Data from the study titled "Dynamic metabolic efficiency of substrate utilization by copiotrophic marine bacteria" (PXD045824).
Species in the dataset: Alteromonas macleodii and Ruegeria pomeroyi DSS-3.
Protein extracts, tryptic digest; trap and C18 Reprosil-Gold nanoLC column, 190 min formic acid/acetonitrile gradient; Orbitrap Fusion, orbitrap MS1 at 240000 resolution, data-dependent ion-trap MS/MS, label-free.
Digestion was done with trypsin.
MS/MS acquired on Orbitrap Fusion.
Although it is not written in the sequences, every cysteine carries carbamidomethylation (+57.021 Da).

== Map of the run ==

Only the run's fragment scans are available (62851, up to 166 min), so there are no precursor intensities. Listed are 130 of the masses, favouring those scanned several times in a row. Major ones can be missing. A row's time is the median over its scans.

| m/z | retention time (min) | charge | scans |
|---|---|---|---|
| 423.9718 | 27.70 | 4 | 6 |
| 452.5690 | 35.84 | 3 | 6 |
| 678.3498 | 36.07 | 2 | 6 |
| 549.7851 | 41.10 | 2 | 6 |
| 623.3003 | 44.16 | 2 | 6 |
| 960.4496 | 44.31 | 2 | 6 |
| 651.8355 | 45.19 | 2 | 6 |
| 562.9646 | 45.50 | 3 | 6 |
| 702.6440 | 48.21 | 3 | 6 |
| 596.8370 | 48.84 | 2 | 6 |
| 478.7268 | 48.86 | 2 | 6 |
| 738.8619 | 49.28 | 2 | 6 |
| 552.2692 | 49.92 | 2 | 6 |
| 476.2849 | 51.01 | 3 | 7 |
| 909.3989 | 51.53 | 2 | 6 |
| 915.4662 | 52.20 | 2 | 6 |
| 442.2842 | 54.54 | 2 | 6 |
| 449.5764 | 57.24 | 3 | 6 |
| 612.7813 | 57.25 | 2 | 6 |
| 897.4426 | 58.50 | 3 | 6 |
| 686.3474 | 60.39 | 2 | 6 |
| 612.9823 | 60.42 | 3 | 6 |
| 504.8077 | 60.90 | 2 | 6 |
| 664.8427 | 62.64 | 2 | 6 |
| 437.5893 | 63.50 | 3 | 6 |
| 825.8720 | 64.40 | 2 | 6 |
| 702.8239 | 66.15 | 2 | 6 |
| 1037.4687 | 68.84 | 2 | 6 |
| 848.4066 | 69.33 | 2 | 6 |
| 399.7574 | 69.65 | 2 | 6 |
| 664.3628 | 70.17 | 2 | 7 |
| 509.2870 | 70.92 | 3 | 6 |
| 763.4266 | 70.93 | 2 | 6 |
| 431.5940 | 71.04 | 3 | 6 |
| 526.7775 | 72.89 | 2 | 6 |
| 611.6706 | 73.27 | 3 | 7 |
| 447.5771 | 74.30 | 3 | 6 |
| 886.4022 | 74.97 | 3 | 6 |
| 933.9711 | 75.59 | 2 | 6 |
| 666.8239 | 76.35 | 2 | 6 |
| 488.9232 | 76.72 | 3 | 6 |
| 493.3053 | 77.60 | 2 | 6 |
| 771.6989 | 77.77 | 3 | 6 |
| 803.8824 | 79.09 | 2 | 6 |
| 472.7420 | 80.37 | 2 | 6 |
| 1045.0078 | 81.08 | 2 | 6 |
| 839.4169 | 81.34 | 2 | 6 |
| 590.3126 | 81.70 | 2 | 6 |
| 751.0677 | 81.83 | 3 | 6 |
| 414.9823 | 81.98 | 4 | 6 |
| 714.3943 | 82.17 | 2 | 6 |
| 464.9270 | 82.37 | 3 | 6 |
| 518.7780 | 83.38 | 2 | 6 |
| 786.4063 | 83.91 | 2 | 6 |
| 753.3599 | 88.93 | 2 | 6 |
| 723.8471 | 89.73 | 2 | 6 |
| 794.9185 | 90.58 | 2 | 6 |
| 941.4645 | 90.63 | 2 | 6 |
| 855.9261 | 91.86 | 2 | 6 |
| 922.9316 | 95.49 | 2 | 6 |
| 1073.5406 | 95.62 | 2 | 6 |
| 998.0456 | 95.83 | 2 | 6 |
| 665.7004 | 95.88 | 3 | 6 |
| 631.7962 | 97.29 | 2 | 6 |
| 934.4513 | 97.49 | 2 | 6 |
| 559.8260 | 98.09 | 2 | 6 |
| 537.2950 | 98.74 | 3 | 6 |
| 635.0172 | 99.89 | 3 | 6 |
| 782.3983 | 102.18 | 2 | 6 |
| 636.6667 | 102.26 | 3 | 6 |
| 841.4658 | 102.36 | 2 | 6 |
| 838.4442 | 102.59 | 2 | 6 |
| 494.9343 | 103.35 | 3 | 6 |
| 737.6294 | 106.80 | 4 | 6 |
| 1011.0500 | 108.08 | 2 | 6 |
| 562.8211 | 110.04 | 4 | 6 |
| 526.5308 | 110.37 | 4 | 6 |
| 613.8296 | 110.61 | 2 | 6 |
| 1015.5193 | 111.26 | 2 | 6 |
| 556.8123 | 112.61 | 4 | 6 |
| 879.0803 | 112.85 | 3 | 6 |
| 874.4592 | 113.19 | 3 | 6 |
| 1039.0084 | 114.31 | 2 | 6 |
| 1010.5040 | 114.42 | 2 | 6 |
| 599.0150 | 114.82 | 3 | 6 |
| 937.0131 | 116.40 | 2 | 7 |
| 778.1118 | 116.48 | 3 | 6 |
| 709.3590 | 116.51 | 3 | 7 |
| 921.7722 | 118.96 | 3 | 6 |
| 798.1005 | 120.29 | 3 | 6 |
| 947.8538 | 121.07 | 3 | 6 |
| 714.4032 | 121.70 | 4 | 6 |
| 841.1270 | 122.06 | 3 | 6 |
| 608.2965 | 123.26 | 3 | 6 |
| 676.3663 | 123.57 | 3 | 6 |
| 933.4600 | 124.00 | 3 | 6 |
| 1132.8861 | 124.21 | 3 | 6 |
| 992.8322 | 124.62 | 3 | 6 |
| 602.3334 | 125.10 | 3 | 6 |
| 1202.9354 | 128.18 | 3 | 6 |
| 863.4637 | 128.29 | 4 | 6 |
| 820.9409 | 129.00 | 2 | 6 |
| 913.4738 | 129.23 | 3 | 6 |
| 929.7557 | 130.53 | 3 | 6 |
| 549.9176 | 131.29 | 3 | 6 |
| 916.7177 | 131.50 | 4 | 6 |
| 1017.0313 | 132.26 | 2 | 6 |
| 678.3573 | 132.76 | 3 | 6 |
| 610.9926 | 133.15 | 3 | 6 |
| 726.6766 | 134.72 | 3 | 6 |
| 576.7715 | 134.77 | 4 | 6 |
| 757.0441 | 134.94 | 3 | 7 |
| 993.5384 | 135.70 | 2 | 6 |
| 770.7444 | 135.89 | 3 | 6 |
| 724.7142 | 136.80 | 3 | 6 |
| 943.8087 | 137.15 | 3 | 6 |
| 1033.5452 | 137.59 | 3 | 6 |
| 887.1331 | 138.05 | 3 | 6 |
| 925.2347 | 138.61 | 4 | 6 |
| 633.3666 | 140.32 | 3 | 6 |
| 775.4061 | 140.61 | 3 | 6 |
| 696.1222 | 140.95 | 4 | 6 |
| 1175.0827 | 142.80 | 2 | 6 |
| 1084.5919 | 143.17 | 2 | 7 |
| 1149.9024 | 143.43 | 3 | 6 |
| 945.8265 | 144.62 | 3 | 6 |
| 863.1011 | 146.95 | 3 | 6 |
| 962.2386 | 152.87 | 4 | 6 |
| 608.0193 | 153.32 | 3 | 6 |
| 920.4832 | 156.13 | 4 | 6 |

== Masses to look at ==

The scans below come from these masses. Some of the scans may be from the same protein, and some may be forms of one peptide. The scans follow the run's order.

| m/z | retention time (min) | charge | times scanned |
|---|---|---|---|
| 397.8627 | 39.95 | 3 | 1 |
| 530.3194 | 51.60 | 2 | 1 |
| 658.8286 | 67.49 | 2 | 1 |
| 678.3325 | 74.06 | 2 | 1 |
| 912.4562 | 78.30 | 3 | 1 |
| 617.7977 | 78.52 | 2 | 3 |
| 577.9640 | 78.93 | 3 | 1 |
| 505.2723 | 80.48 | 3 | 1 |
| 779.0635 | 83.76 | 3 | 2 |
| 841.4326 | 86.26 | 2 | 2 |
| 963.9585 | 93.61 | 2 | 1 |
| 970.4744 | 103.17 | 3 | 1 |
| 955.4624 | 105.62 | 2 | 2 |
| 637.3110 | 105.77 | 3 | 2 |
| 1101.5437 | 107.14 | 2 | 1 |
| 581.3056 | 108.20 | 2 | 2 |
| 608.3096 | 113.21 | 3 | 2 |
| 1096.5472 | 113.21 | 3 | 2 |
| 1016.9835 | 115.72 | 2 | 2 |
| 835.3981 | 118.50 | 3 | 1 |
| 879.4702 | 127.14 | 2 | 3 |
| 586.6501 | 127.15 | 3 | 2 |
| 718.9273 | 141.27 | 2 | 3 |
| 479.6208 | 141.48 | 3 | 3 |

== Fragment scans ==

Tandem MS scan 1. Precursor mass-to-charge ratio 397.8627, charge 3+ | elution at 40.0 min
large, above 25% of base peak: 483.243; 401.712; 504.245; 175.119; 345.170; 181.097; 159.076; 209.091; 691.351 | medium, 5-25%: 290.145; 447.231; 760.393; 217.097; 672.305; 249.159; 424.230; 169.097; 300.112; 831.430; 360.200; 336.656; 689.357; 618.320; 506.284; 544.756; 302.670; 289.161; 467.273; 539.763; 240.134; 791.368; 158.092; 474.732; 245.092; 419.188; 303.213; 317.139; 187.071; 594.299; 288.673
Suggested sequence: EPYLNREDR (99%)
From: Amidohydrolase domain protein (SPOA0316, Q5LKR5)
What each peak is: 158.092 -> y1-NH3, 175.119 -> y1, 209.091 -> b2-H2O, 290.145 -> y2, 336.656 -> y5-NH3^2, 345.170 -> y5^2, 401.712 -> y6^2, 419.188 -> y3, 474.732 -> y7-NH3^2, 483.243 -> y7^2, 672.305 -> y5-NH3
Further peaks fit a co-eluting peptide: FNPAAAGEEKR, 3+, precursor 397.20. Ions: 303.213 -> y2, 618.320 -> y5, 689.357 -> y6, 760.393 -> y7, 831.430 -> y8

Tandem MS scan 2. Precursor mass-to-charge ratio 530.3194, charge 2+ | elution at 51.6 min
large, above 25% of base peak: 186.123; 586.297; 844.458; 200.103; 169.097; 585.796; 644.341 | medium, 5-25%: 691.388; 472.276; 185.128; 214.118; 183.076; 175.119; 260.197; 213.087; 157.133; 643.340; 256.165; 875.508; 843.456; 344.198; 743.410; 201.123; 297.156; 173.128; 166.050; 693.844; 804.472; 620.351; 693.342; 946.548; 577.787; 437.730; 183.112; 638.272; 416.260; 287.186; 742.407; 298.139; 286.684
Suggested sequence: IAAIAYRPGK (99%)
From: Phosphatidylserine decarboxylase proenzyme (psd, Q5LKT7)
What each peak is: 157.133 -> a2, 185.128 -> b2, 186.123 -> y2-H2O, 256.165 -> b3, 620.351 -> y5, 691.388 -> y6, 804.472 -> y7, 875.508 -> y8, 946.548 -> y9
Further peaks fit a co-eluting peptide: NVTVGNPDIK, 2+, precursor 528.79. Ions: 214.118 -> b2, 260.197 -> y2, 472.276 -> y4, 643.340 -> y6, 742.407 -> y7, 843.456 -> y8

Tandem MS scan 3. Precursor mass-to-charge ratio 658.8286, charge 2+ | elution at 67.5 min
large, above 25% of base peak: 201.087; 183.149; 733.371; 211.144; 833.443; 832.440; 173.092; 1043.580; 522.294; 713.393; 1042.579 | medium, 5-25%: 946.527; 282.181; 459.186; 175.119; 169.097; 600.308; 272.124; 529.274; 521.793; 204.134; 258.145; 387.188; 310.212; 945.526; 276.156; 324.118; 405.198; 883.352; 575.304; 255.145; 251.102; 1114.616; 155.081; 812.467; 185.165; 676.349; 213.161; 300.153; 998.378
Suggested sequence: EPDYVLAPQER (90%)
From: Amidohydrolase domain protein (SPOA0316, Q5LKR5)
What each peak is: 175.119 -> y1, 324.118 -> b3-H2O, 529.274 -> y4, 600.308 -> y5, 713.393 -> y6, 812.467 -> y7
Further peaks fit a co-eluting peptide: AEAPLVGTGIEEK, 2+, precursor 657.35. Ions: 201.087 -> b2, 272.124 -> b3, 276.156 -> y2, 405.198 -> y3, 575.304 -> y5, 676.349 -> y6, 733.371 -> y7, 832.440 -> y8, 945.526 -> y9, 1042.579 -> y10

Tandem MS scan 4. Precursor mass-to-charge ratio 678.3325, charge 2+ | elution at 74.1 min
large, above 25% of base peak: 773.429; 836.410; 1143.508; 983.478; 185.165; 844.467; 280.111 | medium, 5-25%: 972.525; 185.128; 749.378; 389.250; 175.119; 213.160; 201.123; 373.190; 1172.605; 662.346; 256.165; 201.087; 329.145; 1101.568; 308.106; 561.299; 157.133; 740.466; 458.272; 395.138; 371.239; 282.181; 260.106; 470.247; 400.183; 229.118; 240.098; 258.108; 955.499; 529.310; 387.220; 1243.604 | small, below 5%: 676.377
Suggested sequence: IVCFSSTGDTLR (99%)
From: Phosphatidylserine decarboxylase proenzyme (psd, Q5LKT7)
What each peak is: 175.119 -> y1, 185.165 -> a2, 213.160 -> b2, 260.106 -> int VC, 280.111 -> int CF-CO, 308.106 -> int CF, 371.239 -> y3-H2O, 373.190 -> b3, 389.250 -> y3, 395.138 -> int CFS, 561.299 -> y5, 662.346 -> y6, 749.378 -> y7, 836.410 -> y8, 983.478 -> y9, 1143.508 -> y10

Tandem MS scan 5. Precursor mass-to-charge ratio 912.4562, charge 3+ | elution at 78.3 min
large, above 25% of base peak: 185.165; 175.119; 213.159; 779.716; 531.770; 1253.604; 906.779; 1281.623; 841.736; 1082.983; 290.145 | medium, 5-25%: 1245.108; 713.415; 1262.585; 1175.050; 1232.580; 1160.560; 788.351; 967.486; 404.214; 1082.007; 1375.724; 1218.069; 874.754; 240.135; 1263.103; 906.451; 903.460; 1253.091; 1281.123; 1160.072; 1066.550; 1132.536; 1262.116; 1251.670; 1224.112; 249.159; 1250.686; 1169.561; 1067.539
Suggested sequence: LVADGSNQGFTGLQREPYLNREDR (60%)
From: Amidohydrolase domain protein (SPOA0316, Q5LKR5), if the peptide is right
What each peak is: 175.119 -> y1, 185.165 -> a2, 213.159 -> b2, 290.145 -> y2, 531.770 -> y8^2, 841.736 -> y22^3, 874.754 -> y23^3, 906.451 -> parent-H2O^3, 906.779 -> parent-NH3^3, 1160.072 -> y20-H2O^2, 1160.560 -> y20-NH3^2, 1218.069 -> y21-NH3^2, 1253.091 -> y22-H2O^2, 1253.604 -> y22-H2O^2 13C, 1281.123 -> b23^2, 1281.623 -> b23^2 13C

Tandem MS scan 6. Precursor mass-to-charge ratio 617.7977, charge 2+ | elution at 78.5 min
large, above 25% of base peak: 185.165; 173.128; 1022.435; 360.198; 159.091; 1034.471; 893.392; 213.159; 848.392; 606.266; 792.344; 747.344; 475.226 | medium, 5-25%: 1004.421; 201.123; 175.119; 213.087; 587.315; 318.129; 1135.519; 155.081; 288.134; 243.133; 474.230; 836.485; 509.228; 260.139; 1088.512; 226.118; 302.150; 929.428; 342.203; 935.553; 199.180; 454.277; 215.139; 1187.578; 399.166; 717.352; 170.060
Suggested sequence: VLETWMDGQR (99%)
From: Amidohydrolase domain protein (SPOA0316, Q5LKR5)
What each peak is: 159.091 -> Imm-W, 175.119 -> y1, 185.165 -> a2, 213.159 -> b2, 215.139 -> int LE-CO, 243.133 -> int LE, 260.139 -> int TW-CO, 288.134 -> int TW, 342.203 -> b3, 360.198 -> y3, 475.226 -> y4, 606.266 -> y5, 792.344 -> y6, 893.392 -> y7, 1004.421 -> y8-H2O, 1022.435 -> y8, 1135.519 -> y9
Further peaks fit a co-eluting peptide: TVWTCLRPDS, 2+, precursor 617.80. Ions: 201.123 -> b2, 318.129 -> y3, 474.230 -> y4, 587.315 -> y5, 747.344 -> y6, 848.392 -> y7, 1034.471 -> y8

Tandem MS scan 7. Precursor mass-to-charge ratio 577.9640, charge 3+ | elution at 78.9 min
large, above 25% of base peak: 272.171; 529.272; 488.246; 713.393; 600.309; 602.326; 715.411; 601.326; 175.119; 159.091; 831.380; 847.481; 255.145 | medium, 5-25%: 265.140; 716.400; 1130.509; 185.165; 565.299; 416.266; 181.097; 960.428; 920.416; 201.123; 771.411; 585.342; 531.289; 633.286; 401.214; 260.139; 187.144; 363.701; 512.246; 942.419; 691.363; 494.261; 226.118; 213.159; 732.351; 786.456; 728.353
Relative to scan 3, this peptide measures about 415.23 Da heavier. Shared peaks include that scan's y1, y4, y5 and y6.
Suggested sequence: TWKEPDYVLAPQER (90%)
From: Amidohydrolase domain protein (SPOA0316, Q5LKR5)
What each peak is: 159.091 -> Imm-W, 175.119 -> y1, 260.139 -> a2, 265.140 -> y4^2, 512.246 -> y4-NH3, 529.272 -> y4, 600.309 -> y5, 713.393 -> y6, 920.416 -> b7
Further peaks fit a co-eluting peptide: KATINGWEDDLSEPR, 3+, precursor 577.62. Ions: 272.171 -> y2, 401.214 -> y3, 488.246 -> y4, 601.326 -> y5, 771.411 -> b7, 831.380 -> y7, 960.428 -> y8, 1130.509 -> b10

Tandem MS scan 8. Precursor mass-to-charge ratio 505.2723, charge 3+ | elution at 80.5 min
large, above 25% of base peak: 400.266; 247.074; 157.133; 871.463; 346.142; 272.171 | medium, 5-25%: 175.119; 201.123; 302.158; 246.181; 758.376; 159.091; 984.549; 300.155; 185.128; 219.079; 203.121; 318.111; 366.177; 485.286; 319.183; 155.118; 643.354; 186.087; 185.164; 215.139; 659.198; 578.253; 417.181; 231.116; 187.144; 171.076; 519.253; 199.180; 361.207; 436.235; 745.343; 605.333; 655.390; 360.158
Suggested sequence: LADMVILDQDPRK (99%)
From: Amidohydrolase domain protein (SPOA0316, Q5LKR5)
What each peak is: 157.133 -> a2, 185.128 -> b2, 300.155 -> b3, 318.111 -> int ADM, 346.142 -> int DMV, 400.266 -> y3, 417.181 -> int ADMV, 436.235 -> y7^2, 643.354 -> b6, 758.376 -> y6, 871.463 -> b8, 984.549 -> y8

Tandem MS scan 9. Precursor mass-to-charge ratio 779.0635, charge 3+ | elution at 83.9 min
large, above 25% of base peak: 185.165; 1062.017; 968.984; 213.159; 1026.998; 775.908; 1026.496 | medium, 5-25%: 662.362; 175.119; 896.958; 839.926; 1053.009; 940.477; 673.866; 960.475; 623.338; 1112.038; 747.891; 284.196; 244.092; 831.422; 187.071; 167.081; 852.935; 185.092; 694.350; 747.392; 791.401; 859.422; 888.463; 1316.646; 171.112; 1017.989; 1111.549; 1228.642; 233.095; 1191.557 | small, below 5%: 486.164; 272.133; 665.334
Suggested sequence: LVADGSNQGFTGLQREPYLNR (99%)
From: Amidohydrolase domain protein (SPOA0316, Q5LKR5)
What each peak is: 171.112 -> int VA, 175.119 -> y1, 185.165 -> a2, 187.071 -> int AD, 213.159 -> b2, 244.092 -> int ADG, 272.133 -> y2-NH3, 284.196 -> b3, 623.338 -> y10^2, 662.362 -> y5, 673.866 -> y11^2, 747.392 -> y12^2, 747.891 -> y12^2 13C, 775.908 -> y13^2, 791.401 -> y6, 831.422 -> y14-NH3^2, 896.958 -> y15^2, 940.477 -> y16^2, 960.475 -> y17-NH3^2, 968.984 -> y17^2, 1017.989 -> y18-NH3^2, 1026.496 -> y18^2, 1026.998 -> y18^2 13C, 1053.009 -> y19-H2O^2, 1062.017 -> y19^2, 1111.549 -> y20^2, 1228.642 -> y10-NH3

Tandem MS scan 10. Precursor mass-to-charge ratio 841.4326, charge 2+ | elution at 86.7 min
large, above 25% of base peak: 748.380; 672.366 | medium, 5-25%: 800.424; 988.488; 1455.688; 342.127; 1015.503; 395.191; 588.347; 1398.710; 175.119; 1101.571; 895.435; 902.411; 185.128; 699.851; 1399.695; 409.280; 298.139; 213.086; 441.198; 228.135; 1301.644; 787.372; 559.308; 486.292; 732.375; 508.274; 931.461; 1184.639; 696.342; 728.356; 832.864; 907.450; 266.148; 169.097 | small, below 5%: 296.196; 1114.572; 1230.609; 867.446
Suggested sequence: SVPPAELGMPDQALTR (99%)
From: Phosphatidylserine decarboxylase proenzyme (psd, Q5LKT7)
What each peak is: 169.097 -> b2-H2O, 175.119 -> y1, 185.128 -> int AL, 213.086 -> int PD, 266.148 -> b3-H2O, 298.139 -> int PAE, 395.191 -> int PPAE, 508.274 -> int PPAEL, 588.347 -> y5, 699.851 -> y13^2, 748.380 -> y14^2, 800.424 -> y7, 931.461 -> y8, 988.488 -> y9, 1101.571 -> y10, 1230.609 -> y11, 1301.644 -> y12, 1398.710 -> y13

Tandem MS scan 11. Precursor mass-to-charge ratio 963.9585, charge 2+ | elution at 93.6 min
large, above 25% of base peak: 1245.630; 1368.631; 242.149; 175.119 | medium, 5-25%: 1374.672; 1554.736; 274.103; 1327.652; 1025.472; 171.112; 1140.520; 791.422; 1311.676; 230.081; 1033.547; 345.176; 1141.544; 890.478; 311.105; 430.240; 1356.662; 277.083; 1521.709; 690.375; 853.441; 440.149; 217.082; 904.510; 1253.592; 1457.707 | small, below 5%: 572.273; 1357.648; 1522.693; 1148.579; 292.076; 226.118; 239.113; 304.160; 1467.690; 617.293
Suggested sequence: GLAYM[Oxidation]EPDELTTTALER at M+1 (99%)
From: Amidohydrolase domain protein (SPOA0316, Q5LKR5)
What each peak is: 171.112 -> b2, 175.119 -> y1, 242.149 -> b3, 277.083 -> int M[Oxidation]E, 304.160 -> y2, 311.105 -> int YM[Oxidation], 440.149 -> int YM[Oxidation]E, 617.293 -> b6-CH4SO, 690.375 -> y6, 791.422 -> y7, 904.510 -> y8, 1033.547 -> y9, 1148.579 -> y10, 1245.630 -> y11, 1356.662 -> y12-H2O, 1357.648 -> y12-NH3, 1374.672 -> y12, 1457.707 -> y13-CH4SO, 1521.709 -> y13

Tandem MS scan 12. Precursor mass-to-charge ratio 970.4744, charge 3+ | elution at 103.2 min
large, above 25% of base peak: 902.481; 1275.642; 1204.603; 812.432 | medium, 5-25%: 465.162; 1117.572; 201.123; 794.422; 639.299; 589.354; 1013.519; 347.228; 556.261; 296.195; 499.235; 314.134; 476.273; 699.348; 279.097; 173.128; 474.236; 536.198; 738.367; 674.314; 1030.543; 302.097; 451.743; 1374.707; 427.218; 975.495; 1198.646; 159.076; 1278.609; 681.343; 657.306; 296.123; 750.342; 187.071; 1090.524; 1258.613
Suggested sequence: not identified

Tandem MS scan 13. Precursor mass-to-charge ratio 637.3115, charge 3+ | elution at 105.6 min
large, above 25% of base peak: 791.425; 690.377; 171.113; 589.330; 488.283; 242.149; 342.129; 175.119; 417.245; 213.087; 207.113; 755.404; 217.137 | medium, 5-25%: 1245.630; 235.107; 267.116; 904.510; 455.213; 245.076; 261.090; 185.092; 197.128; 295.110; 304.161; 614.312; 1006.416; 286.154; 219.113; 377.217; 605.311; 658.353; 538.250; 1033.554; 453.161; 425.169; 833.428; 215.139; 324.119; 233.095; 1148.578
Suggested sequence: GLAYMEPDELTTTALER (99%)
From: Amidohydrolase domain protein (SPOA0316, Q5LKR5)
What each peak is: 171.113 -> b2, 175.119 -> y1, 185.092 -> int PD-CO, 197.128 -> int LT-H2O, 207.113 -> int AY-CO, 213.087 -> int PD, 215.139 -> int LT, 233.095 -> int ME-CO, 235.107 -> int AY, 242.149 -> b3, 245.076 -> int DE, 261.090 -> int ME, 267.116 -> int YM-CO, 286.154 -> y2-H2O, 295.110 -> int YM, 304.161 -> y2, 324.119 -> int EPD-H2O, 342.129 -> int EPD, 417.245 -> y3, 455.213 -> int PDEL, 488.283 -> y4, 589.330 -> y5, 614.312 -> y11-H2O^2, 690.377 -> y6, 791.425 -> y7, 904.510 -> y8, 1006.416 -> b9, 1033.554 -> y9, 1148.578 -> y10, 1245.630 -> y11

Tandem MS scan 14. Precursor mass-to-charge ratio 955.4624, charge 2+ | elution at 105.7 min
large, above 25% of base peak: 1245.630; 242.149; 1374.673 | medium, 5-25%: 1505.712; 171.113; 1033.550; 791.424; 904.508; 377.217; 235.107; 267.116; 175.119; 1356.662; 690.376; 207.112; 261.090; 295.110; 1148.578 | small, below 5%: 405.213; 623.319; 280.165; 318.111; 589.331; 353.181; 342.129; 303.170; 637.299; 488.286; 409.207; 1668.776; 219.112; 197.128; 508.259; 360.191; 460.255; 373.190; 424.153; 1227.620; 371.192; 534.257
Same neutral mass as scan 13, in a different charge state and at about the same time. Recurring here: that scan's y4, y5, y6, y7, y8, y9, y10 and y11.
Suggested sequence: GLAYMEPDELTTTALER (99%)
From: Amidohydrolase domain protein (SPOA0316, Q5LKR5)
What each peak is: 171.113 -> b2, 175.119 -> y1, 207.112 -> int AY-CO, 235.107 -> int AY, 242.149 -> b3, 261.090 -> int ME, 267.116 -> int YM-CO, 295.110 -> int YM, 342.129 -> int EPD, 377.217 -> a4, 405.213 -> b4, 424.153 -> int YME, 488.286 -> y4, 589.331 -> y5, 623.319 -> y11^2, 690.376 -> y6, 791.424 -> y7, 904.508 -> y8, 1033.550 -> y9, 1148.578 -> y10, 1227.620 -> y11-H2O, 1245.630 -> y11, 1356.662 -> y12-H2O, 1374.673 -> y12, 1505.712 -> y13, 1668.776 -> y14

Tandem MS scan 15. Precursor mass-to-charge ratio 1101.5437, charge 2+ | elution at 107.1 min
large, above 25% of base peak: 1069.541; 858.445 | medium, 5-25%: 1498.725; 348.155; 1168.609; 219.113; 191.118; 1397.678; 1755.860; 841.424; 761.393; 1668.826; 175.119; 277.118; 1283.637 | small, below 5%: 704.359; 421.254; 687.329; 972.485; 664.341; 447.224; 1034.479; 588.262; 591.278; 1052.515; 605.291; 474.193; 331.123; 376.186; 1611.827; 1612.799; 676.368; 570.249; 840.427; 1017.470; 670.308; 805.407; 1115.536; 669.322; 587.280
Suggested sequence: AFEVSGLTNDVPNPPGGEFVR (99%)
From: Amidohydrolase domain protein (SPOA0316, Q5LKR5)
What each peak is: 175.119 -> y1, 191.118 -> a2, 219.113 -> b2, 277.118 -> int FE, 331.123 -> int TND, 348.155 -> b3, 376.186 -> int FEV, 421.254 -> y3, 447.224 -> b4, 587.280 -> int PGGEFV, 591.278 -> b6, 664.341 -> y6, 676.368 -> a7, 704.359 -> b7, 761.393 -> y7, 805.407 -> b8, 840.427 -> y8-H2O, 841.424 -> y8-NH3, 858.445 -> y8, 972.485 -> y9, 1034.479 -> b10, 1052.515 -> y10-NH3, 1069.541 -> y10, 1115.536 -> b11-H2O, 1168.609 -> y11, 1283.637 -> y12, 1397.678 -> y13, 1498.725 -> y14, 1668.826 -> y16, 1755.860 -> y17

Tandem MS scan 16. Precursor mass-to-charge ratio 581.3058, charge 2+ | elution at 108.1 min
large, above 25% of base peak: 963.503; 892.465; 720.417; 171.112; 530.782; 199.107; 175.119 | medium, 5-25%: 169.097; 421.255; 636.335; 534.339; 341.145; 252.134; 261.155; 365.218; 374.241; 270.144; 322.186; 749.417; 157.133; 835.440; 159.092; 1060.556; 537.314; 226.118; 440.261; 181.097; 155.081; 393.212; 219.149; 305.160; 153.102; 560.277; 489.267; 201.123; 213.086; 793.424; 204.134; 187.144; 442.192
Suggested sequence: TPAGDWLVFR (99%)
From: Amidohydrolase domain protein (SPOA0316, Q5LKR5)
What each peak is: 159.092 -> Imm-W, 169.097 -> int PA, 171.112 -> a2, 175.119 -> y1, 181.097 -> b2-H2O, 199.107 -> b2, 226.118 -> int PAG, 252.134 -> b3-H2O, 270.144 -> b3, 305.160 -> y2-NH3, 322.186 -> y2, 341.145 -> int PAGD, 421.255 -> y3, 442.192 -> b5, 530.782 -> y9^2, 534.339 -> y4, 720.417 -> y5, 835.440 -> y6, 892.465 -> y7, 963.503 -> y8, 1060.556 -> y9

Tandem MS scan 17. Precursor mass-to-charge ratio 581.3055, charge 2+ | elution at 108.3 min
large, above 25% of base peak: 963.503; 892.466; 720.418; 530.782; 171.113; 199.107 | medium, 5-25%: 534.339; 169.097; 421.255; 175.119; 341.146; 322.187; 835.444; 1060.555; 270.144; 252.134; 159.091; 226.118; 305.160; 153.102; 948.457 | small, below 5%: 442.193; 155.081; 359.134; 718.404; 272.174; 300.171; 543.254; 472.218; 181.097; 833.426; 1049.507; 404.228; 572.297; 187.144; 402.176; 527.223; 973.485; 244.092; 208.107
Same precursor as scan 16 and at about the same time. Shared peaks include that scan's y3, y4, y5, y6, y7, y8, y9 and y9^2.
Suggested sequence: TPAGDWLVFR (99%)
From: Amidohydrolase domain protein (SPOA0316, Q5LKR5)
What each peak is: 159.091 -> Imm-W, 169.097 -> int PA, 171.113 -> a2, 175.119 -> y1, 181.097 -> b2-H2O, 199.107 -> b2, 226.118 -> int PAG, 244.092 -> int AGD, 252.134 -> b3-H2O, 270.144 -> b3, 272.174 -> int WL-CO, 300.171 -> int WL, 305.160 -> y2-NH3, 322.187 -> y2, 341.146 -> int PAGD, 359.134 -> int GDW, 404.228 -> y3-NH3, 421.255 -> y3, 442.193 -> b5, 472.218 -> int GDWL, 527.223 -> int PAGDW, 530.782 -> y9^2, 534.339 -> y4, 572.297 -> parent-H2O^2, 720.418 -> y5, 835.444 -> y6, 892.466 -> y7, 963.503 -> y8, 1060.555 -> y9

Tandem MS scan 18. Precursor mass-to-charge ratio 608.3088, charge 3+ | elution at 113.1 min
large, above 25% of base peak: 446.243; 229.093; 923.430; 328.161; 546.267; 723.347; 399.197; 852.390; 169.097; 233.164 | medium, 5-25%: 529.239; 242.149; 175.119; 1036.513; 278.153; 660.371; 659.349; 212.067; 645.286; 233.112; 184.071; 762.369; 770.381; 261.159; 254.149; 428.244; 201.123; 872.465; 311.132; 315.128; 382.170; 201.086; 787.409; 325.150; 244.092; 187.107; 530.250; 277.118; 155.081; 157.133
Suggested sequence: NNVAFLQIAENYPAMK (99%)
From: Amidohydrolase domain protein (SPOA0316, Q5LKR5)
What each peak is: 169.097 -> int PA, 201.086 -> int AE, 212.067 -> b2-NH3, 229.093 -> b2, 233.164 -> int FL-CO, 242.149 -> int LQ, 244.092 -> int EN, 261.159 -> int FL, 278.153 -> y2, 311.132 -> b3-NH3, 315.128 -> int AEN, 328.161 -> b3, 382.170 -> b4-NH3, 399.197 -> b4, 446.243 -> y4, 529.239 -> b5-NH3, 546.267 -> b5, 659.349 -> b6, 723.347 -> y6, 770.381 -> b7-NH3, 787.409 -> b7, 852.390 -> y7, 923.430 -> y8, 1036.513 -> y9

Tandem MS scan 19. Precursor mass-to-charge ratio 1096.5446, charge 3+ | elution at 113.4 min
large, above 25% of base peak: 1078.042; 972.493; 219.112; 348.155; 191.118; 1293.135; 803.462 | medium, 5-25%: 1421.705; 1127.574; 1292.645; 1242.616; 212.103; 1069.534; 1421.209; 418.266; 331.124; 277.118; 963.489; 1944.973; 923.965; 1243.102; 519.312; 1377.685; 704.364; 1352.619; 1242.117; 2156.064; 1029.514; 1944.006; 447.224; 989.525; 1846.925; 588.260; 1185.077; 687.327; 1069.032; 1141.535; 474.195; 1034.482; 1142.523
Compared with scan 15, the neutral mass is about 1085.54 Da heavier. Recurring here: that scan's b2, b3, b4, b7 and b10. Moved by the same mass: scan 15's y7 to 1846.925 (y18 here).
Suggested sequence: AFEVSGLTNDVPNPPGGEFVRDADGNLTGTIK (99%)
From: Amidohydrolase domain protein (SPOA0316, Q5LKR5)
What each peak is: 191.118 -> a2, 212.103 -> int PN, 219.112 -> b2, 277.118 -> int FE, 331.124 -> int TND, 348.155 -> b3, 418.266 -> y4, 447.224 -> b4, 519.312 -> y5, 704.364 -> b7, 803.462 -> y8, 923.965 -> y18^2, 963.489 -> y19-H2O^2, 972.493 -> y19^2, 989.525 -> y10, 1029.514 -> y20^2, 1034.482 -> b10, 1069.032 -> y21-H2O^2, 1069.534 -> y21-NH3^2, 1078.042 -> y21^2, 1127.574 -> y22^2, 1141.535 -> b22-NH3^2, 1185.077 -> y23^2, 1242.117 -> y24^2, 1242.616 -> y24^2 13C, 1292.645 -> y25^2, 1293.135 -> y25^2 13C, 1377.685 -> y27^2, 1421.209 -> y28^2, 1421.705 -> y28^2 13C, 1846.925 -> y18

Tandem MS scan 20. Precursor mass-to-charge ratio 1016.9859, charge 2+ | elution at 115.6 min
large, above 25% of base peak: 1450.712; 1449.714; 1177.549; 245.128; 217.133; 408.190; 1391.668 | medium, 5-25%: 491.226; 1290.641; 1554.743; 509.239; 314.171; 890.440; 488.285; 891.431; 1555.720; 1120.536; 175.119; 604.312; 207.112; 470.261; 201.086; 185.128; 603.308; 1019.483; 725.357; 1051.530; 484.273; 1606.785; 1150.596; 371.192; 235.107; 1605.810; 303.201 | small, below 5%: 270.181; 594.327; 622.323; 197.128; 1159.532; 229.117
Suggested sequence: AYPFYTLGTETWDNAGVK (99%)
From: Amidohydrolase domain protein (SPOA0316, Q5LKR5)
What each peak is: 207.112 -> a2, 235.107 -> b2, 303.201 -> y3, 408.190 -> int YPF, 488.285 -> y5, 509.239 -> int PFYT, 603.308 -> y6, 622.323 -> int PFYTL, 890.440 -> y8, 891.431 -> y16-NH3^2, 1019.483 -> y9, 1120.536 -> y10, 1159.532 -> y11-H2O, 1177.549 -> y11, 1290.641 -> y12, 1391.668 -> y13, 1554.743 -> y14
Further peaks fit a co-eluting peptide: LAELGVPSDVSCANFILAR, 2+, precursor 1016.53. Ions: 175.119 -> y1, 185.128 -> b2, 314.171 -> b3, 484.273 -> b5, 1051.530 -> y9, 1449.714 -> y13, 1605.810 -> y15

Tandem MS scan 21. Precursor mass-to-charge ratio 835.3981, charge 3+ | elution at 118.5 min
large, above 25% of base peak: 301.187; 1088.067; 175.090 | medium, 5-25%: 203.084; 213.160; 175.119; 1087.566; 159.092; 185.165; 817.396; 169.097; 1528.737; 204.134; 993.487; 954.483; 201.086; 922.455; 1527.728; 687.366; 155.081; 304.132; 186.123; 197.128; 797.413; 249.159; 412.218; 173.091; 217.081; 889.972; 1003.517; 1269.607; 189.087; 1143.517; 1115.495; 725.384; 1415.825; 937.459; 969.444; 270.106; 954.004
Suggested sequence: AMTSEAAWQLFSDHEIGSLEPGK (90%)
From: Amidohydrolase domain protein (SPOA0316, Q5LKR5)
What each peak is: 159.092 -> Imm-W, 175.090 -> a2, 186.123 -> y2-H2O, 203.084 -> b2, 204.134 -> y2, 301.187 -> y3, 304.132 -> b3, 412.218 -> y4-H2O, 687.366 -> y7

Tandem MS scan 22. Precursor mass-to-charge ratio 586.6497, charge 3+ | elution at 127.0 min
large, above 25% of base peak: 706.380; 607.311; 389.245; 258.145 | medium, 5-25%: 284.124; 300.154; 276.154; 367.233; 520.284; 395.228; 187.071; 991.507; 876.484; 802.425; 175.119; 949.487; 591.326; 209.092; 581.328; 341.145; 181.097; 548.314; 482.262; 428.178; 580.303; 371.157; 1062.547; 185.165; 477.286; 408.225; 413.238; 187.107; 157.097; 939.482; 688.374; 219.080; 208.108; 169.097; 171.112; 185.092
Suggested sequence: EGLIVSPADGIVSMIEK (99%)
From: Phosphatidylserine decarboxylase proenzyme (psd, Q5LKT7)
What each peak is: 157.097 -> int SP-CO, 169.097 -> int PA, 171.112 -> int GL, 185.092 -> int SP, 187.071 -> b2, 187.107 -> int VS, 219.080 -> int SM, 258.145 -> y2-H2O, 276.154 -> y2, 284.124 -> int PAD, 300.154 -> b3, 341.145 -> int PADG, 371.157 -> int SPAD, 395.228 -> b4-H2O, 413.238 -> b4, 520.284 -> y4, 580.303 -> y11^2, 581.328 -> b6-H2O, 607.311 -> y5, 688.374 -> y6-H2O, 706.380 -> y6, 876.484 -> y8, 939.482 -> b10, 991.507 -> y9, 1062.547 -> y10

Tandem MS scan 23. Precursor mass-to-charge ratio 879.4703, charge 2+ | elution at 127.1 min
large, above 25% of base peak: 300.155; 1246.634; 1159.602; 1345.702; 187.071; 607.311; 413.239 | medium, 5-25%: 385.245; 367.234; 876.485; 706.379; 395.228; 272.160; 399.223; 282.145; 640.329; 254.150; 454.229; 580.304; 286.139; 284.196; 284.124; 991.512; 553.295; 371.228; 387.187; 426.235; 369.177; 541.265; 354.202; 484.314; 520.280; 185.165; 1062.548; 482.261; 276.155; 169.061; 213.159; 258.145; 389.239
Same neutral mass as scan 22, at another charge and at about the same time. The peaks in common include that scan's y2, y4, y5, y6, y8, y9, y10 and y11^2.
Suggested sequence: EGLIVSPADGIVSMIEK (99%)
From: Phosphatidylserine decarboxylase proenzyme (psd, Q5LKT7)
What each peak is: 169.061 -> b2-H2O, 185.165 -> int IV-CO, 187.071 -> b2, 213.159 -> int IV, 258.145 -> y2-H2O, 272.160 -> a3, 276.155 -> y2, 282.145 -> b3-H2O, 284.124 -> int PAD, 284.196 -> int GLI, 286.139 -> int DGI, 300.155 -> b3, 371.228 -> y3-H2O, 385.245 -> a4, 389.239 -> y3, 395.228 -> b4-H2O, 413.239 -> b4, 454.229 -> int PADGI, 520.280 -> y4, 553.295 -> int PADGIV, 580.304 -> y11^2, 607.311 -> y5, 706.379 -> y6, 876.485 -> y8, 991.512 -> y9, 1062.548 -> y10, 1159.602 -> y11, 1246.634 -> y12, 1345.702 -> y13

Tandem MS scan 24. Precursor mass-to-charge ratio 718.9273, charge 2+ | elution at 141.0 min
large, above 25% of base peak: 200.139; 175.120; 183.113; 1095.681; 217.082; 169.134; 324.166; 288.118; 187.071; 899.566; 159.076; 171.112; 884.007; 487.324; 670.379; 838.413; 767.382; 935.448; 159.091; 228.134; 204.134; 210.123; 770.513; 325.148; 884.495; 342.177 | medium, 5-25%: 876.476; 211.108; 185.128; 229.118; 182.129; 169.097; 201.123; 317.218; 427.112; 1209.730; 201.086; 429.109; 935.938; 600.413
Suggested sequence: QVNPVEGLLGLLGK (99%)
From: Amidohydrolase domain protein (SPOA0316, Q5LKR5)
What each peak is: 200.139 -> a2, 204.134 -> y2, 210.123 -> b2-H2O, 211.108 -> b2-NH3, 228.134 -> b2, 317.218 -> y3, 324.166 -> b3-H2O, 325.148 -> b3-NH3, 342.177 -> b3, 487.324 -> y5, 600.413 -> y6, 770.513 -> y8, 1095.681 -> y11, 1209.730 -> y12

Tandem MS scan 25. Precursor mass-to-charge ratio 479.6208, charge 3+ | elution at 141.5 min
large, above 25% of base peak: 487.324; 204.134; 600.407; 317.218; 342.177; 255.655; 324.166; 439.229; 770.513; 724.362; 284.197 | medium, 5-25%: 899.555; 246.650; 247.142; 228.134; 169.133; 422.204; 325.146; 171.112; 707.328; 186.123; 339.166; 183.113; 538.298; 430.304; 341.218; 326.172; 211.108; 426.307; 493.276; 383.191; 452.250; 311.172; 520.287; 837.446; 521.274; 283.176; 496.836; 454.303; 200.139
Same neutral mass as scan 24, in a different charge state and at about the same time. Recurring here: scan 24's b2, b3, y2, y3, y5, y6 and y8.
Suggested sequence: QVNPVEGLLGLLGK (99%)
From: Amidohydrolase domain protein (SPOA0316, Q5LKR5)
What each peak is: 171.112 -> int GL, 186.123 -> y2-H2O, 200.139 -> a2, 204.134 -> y2, 211.108 -> b2-NH3, 228.134 -> b2, 284.197 -> int GLL, 311.172 -> int VNP, 317.218 -> y3, 324.166 -> b3-H2O, 326.172 -> int PVE, 341.218 -> int GLLG, 342.177 -> b3, 383.191 -> int PVEG, 422.204 -> b4-NH3, 430.304 -> y4, 439.229 -> b4, 487.324 -> y5, 520.287 -> b5-H2O, 521.274 -> b5-NH3, 538.298 -> b5, 600.407 -> y6, 707.328 -> b7-NH3, 724.362 -> b7, 770.513 -> y8, 837.446 -> b8, 899.555 -> y9

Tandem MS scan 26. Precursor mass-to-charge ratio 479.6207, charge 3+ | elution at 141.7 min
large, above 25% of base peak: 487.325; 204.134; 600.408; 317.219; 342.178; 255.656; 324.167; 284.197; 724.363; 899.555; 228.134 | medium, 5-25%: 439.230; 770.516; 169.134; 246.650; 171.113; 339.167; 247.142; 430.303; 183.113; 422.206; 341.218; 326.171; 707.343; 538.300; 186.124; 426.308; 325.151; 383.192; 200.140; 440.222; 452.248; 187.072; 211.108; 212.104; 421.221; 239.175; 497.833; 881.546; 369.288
The same neutral mass as scan 24, in a different charge state. The peaks in common include scan 24's b2, b3, y2, y3, y5, y6 and y8.
Suggested sequence: QVNPVEGLLGLLGK (99%)
From: Amidohydrolase domain protein (SPOA0316, Q5LKR5)
What each peak is: 171.113 -> int GL, 186.124 -> y2-H2O, 187.072 -> int EG, 200.140 -> a2, 204.134 -> y2, 211.108 -> b2-NH3, 212.104 -> int NP, 228.134 -> b2, 284.197 -> int GLL, 317.219 -> y3, 324.167 -> b3-H2O, 325.151 -> b3-NH3, 326.171 -> int PVE, 341.218 -> int GLLG, 342.178 -> b3, 383.192 -> int PVEG, 421.221 -> b4-H2O, 422.206 -> b4-NH3, 430.303 -> y4, 439.230 -> b4, 487.325 -> y5, 538.300 -> b5, 600.408 -> y6, 707.343 -> b7-NH3, 724.363 -> b7, 770.516 -> y8, 881.546 -> y9-H2O, 899.555 -> y9

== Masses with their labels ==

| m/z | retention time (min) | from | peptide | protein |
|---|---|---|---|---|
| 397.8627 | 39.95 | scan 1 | EPYLNREDR | Amidohydrolase domain protein (Q5LKR5) |
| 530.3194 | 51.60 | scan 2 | IAAIAYRPGK | psd |
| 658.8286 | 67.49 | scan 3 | EPDYVLAPQER | Amidohydrolase domain protein (Q5LKR5) |
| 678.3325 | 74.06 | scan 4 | IVCFSSTGDTLR | psd |
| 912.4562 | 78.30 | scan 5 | LVADGSNQGFTGLQREPYLNREDR (uncertain) | Amidohydrolase domain protein (Q5LKR5), if the peptide is right |
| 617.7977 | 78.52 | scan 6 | VLETWMDGQR | Amidohydrolase domain protein (Q5LKR5) |
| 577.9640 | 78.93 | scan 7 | TWKEPDYVLAPQER | Amidohydrolase domain protein (Q5LKR5) |
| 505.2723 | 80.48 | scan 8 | LADMVILDQDPRK | Amidohydrolase domain protein (Q5LKR5) |
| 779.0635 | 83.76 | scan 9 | LVADGSNQGFTGLQREPYLNR | Amidohydrolase domain protein (Q5LKR5) |
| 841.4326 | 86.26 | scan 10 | SVPPAELGMPDQALTR | psd |
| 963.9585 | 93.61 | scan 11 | GLAYM[Oxidation]EPDELTTTALER at M+1 | Amidohydrolase domain protein (Q5LKR5) |
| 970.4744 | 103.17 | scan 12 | unlabelled | - |
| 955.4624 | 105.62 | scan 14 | GLAYMEPDELTTTALER | Amidohydrolase domain protein (Q5LKR5) |
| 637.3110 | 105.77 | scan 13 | GLAYMEPDELTTTALER | Amidohydrolase domain protein (Q5LKR5) |
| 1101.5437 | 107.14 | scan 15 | AFEVSGLTNDVPNPPGGEFVR | Amidohydrolase domain protein (Q5LKR5) |
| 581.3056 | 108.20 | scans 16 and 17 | TPAGDWLVFR | Amidohydrolase domain protein (Q5LKR5) |
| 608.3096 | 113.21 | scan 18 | NNVAFLQIAENYPAMK | Amidohydrolase domain protein (Q5LKR5) |
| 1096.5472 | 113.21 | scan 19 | AFEVSGLTNDVPNPPGGEFVRDADGNLTGTIK | Amidohydrolase domain protein (Q5LKR5) |
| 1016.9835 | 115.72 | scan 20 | AYPFYTLGTETWDNAGVK | Amidohydrolase domain protein (Q5LKR5) |
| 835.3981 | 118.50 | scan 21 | AMTSEAAWQLFSDHEIGSLEPGK | Amidohydrolase domain protein (Q5LKR5) |
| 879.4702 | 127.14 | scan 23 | EGLIVSPADGIVSMIEK | psd |
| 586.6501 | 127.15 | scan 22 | EGLIVSPADGIVSMIEK | psd |
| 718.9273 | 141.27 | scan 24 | QVNPVEGLLGLLGK | Amidohydrolase domain protein (Q5LKR5) |
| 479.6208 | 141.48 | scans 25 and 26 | QVNPVEGLLGLLGK | Amidohydrolase domain protein (Q5LKR5) |

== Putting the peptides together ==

- Scans 1, 3, 6, 7, 8, 9, 11, 13, 14, 15, 16, 17, 18, 19, 20, 21, 24, 25 and 26: 14 peptides of Amidohydrolase domain protein (SPOA0316, Q5LKR5). These scans cover residues 116-125, 168-229, 271-288, 303-343, 470-483, 492-527 and 538-547 of its 551 residues. Scan 5 may belong here too.
- Scans 2, 4, 10, 22 and 23: 4 peptides of Phosphatidylserine decarboxylase proenzyme (psd, Q5LKT7). These scans cover residues 62-94, 115-124 and 165-176 of its 219 residues.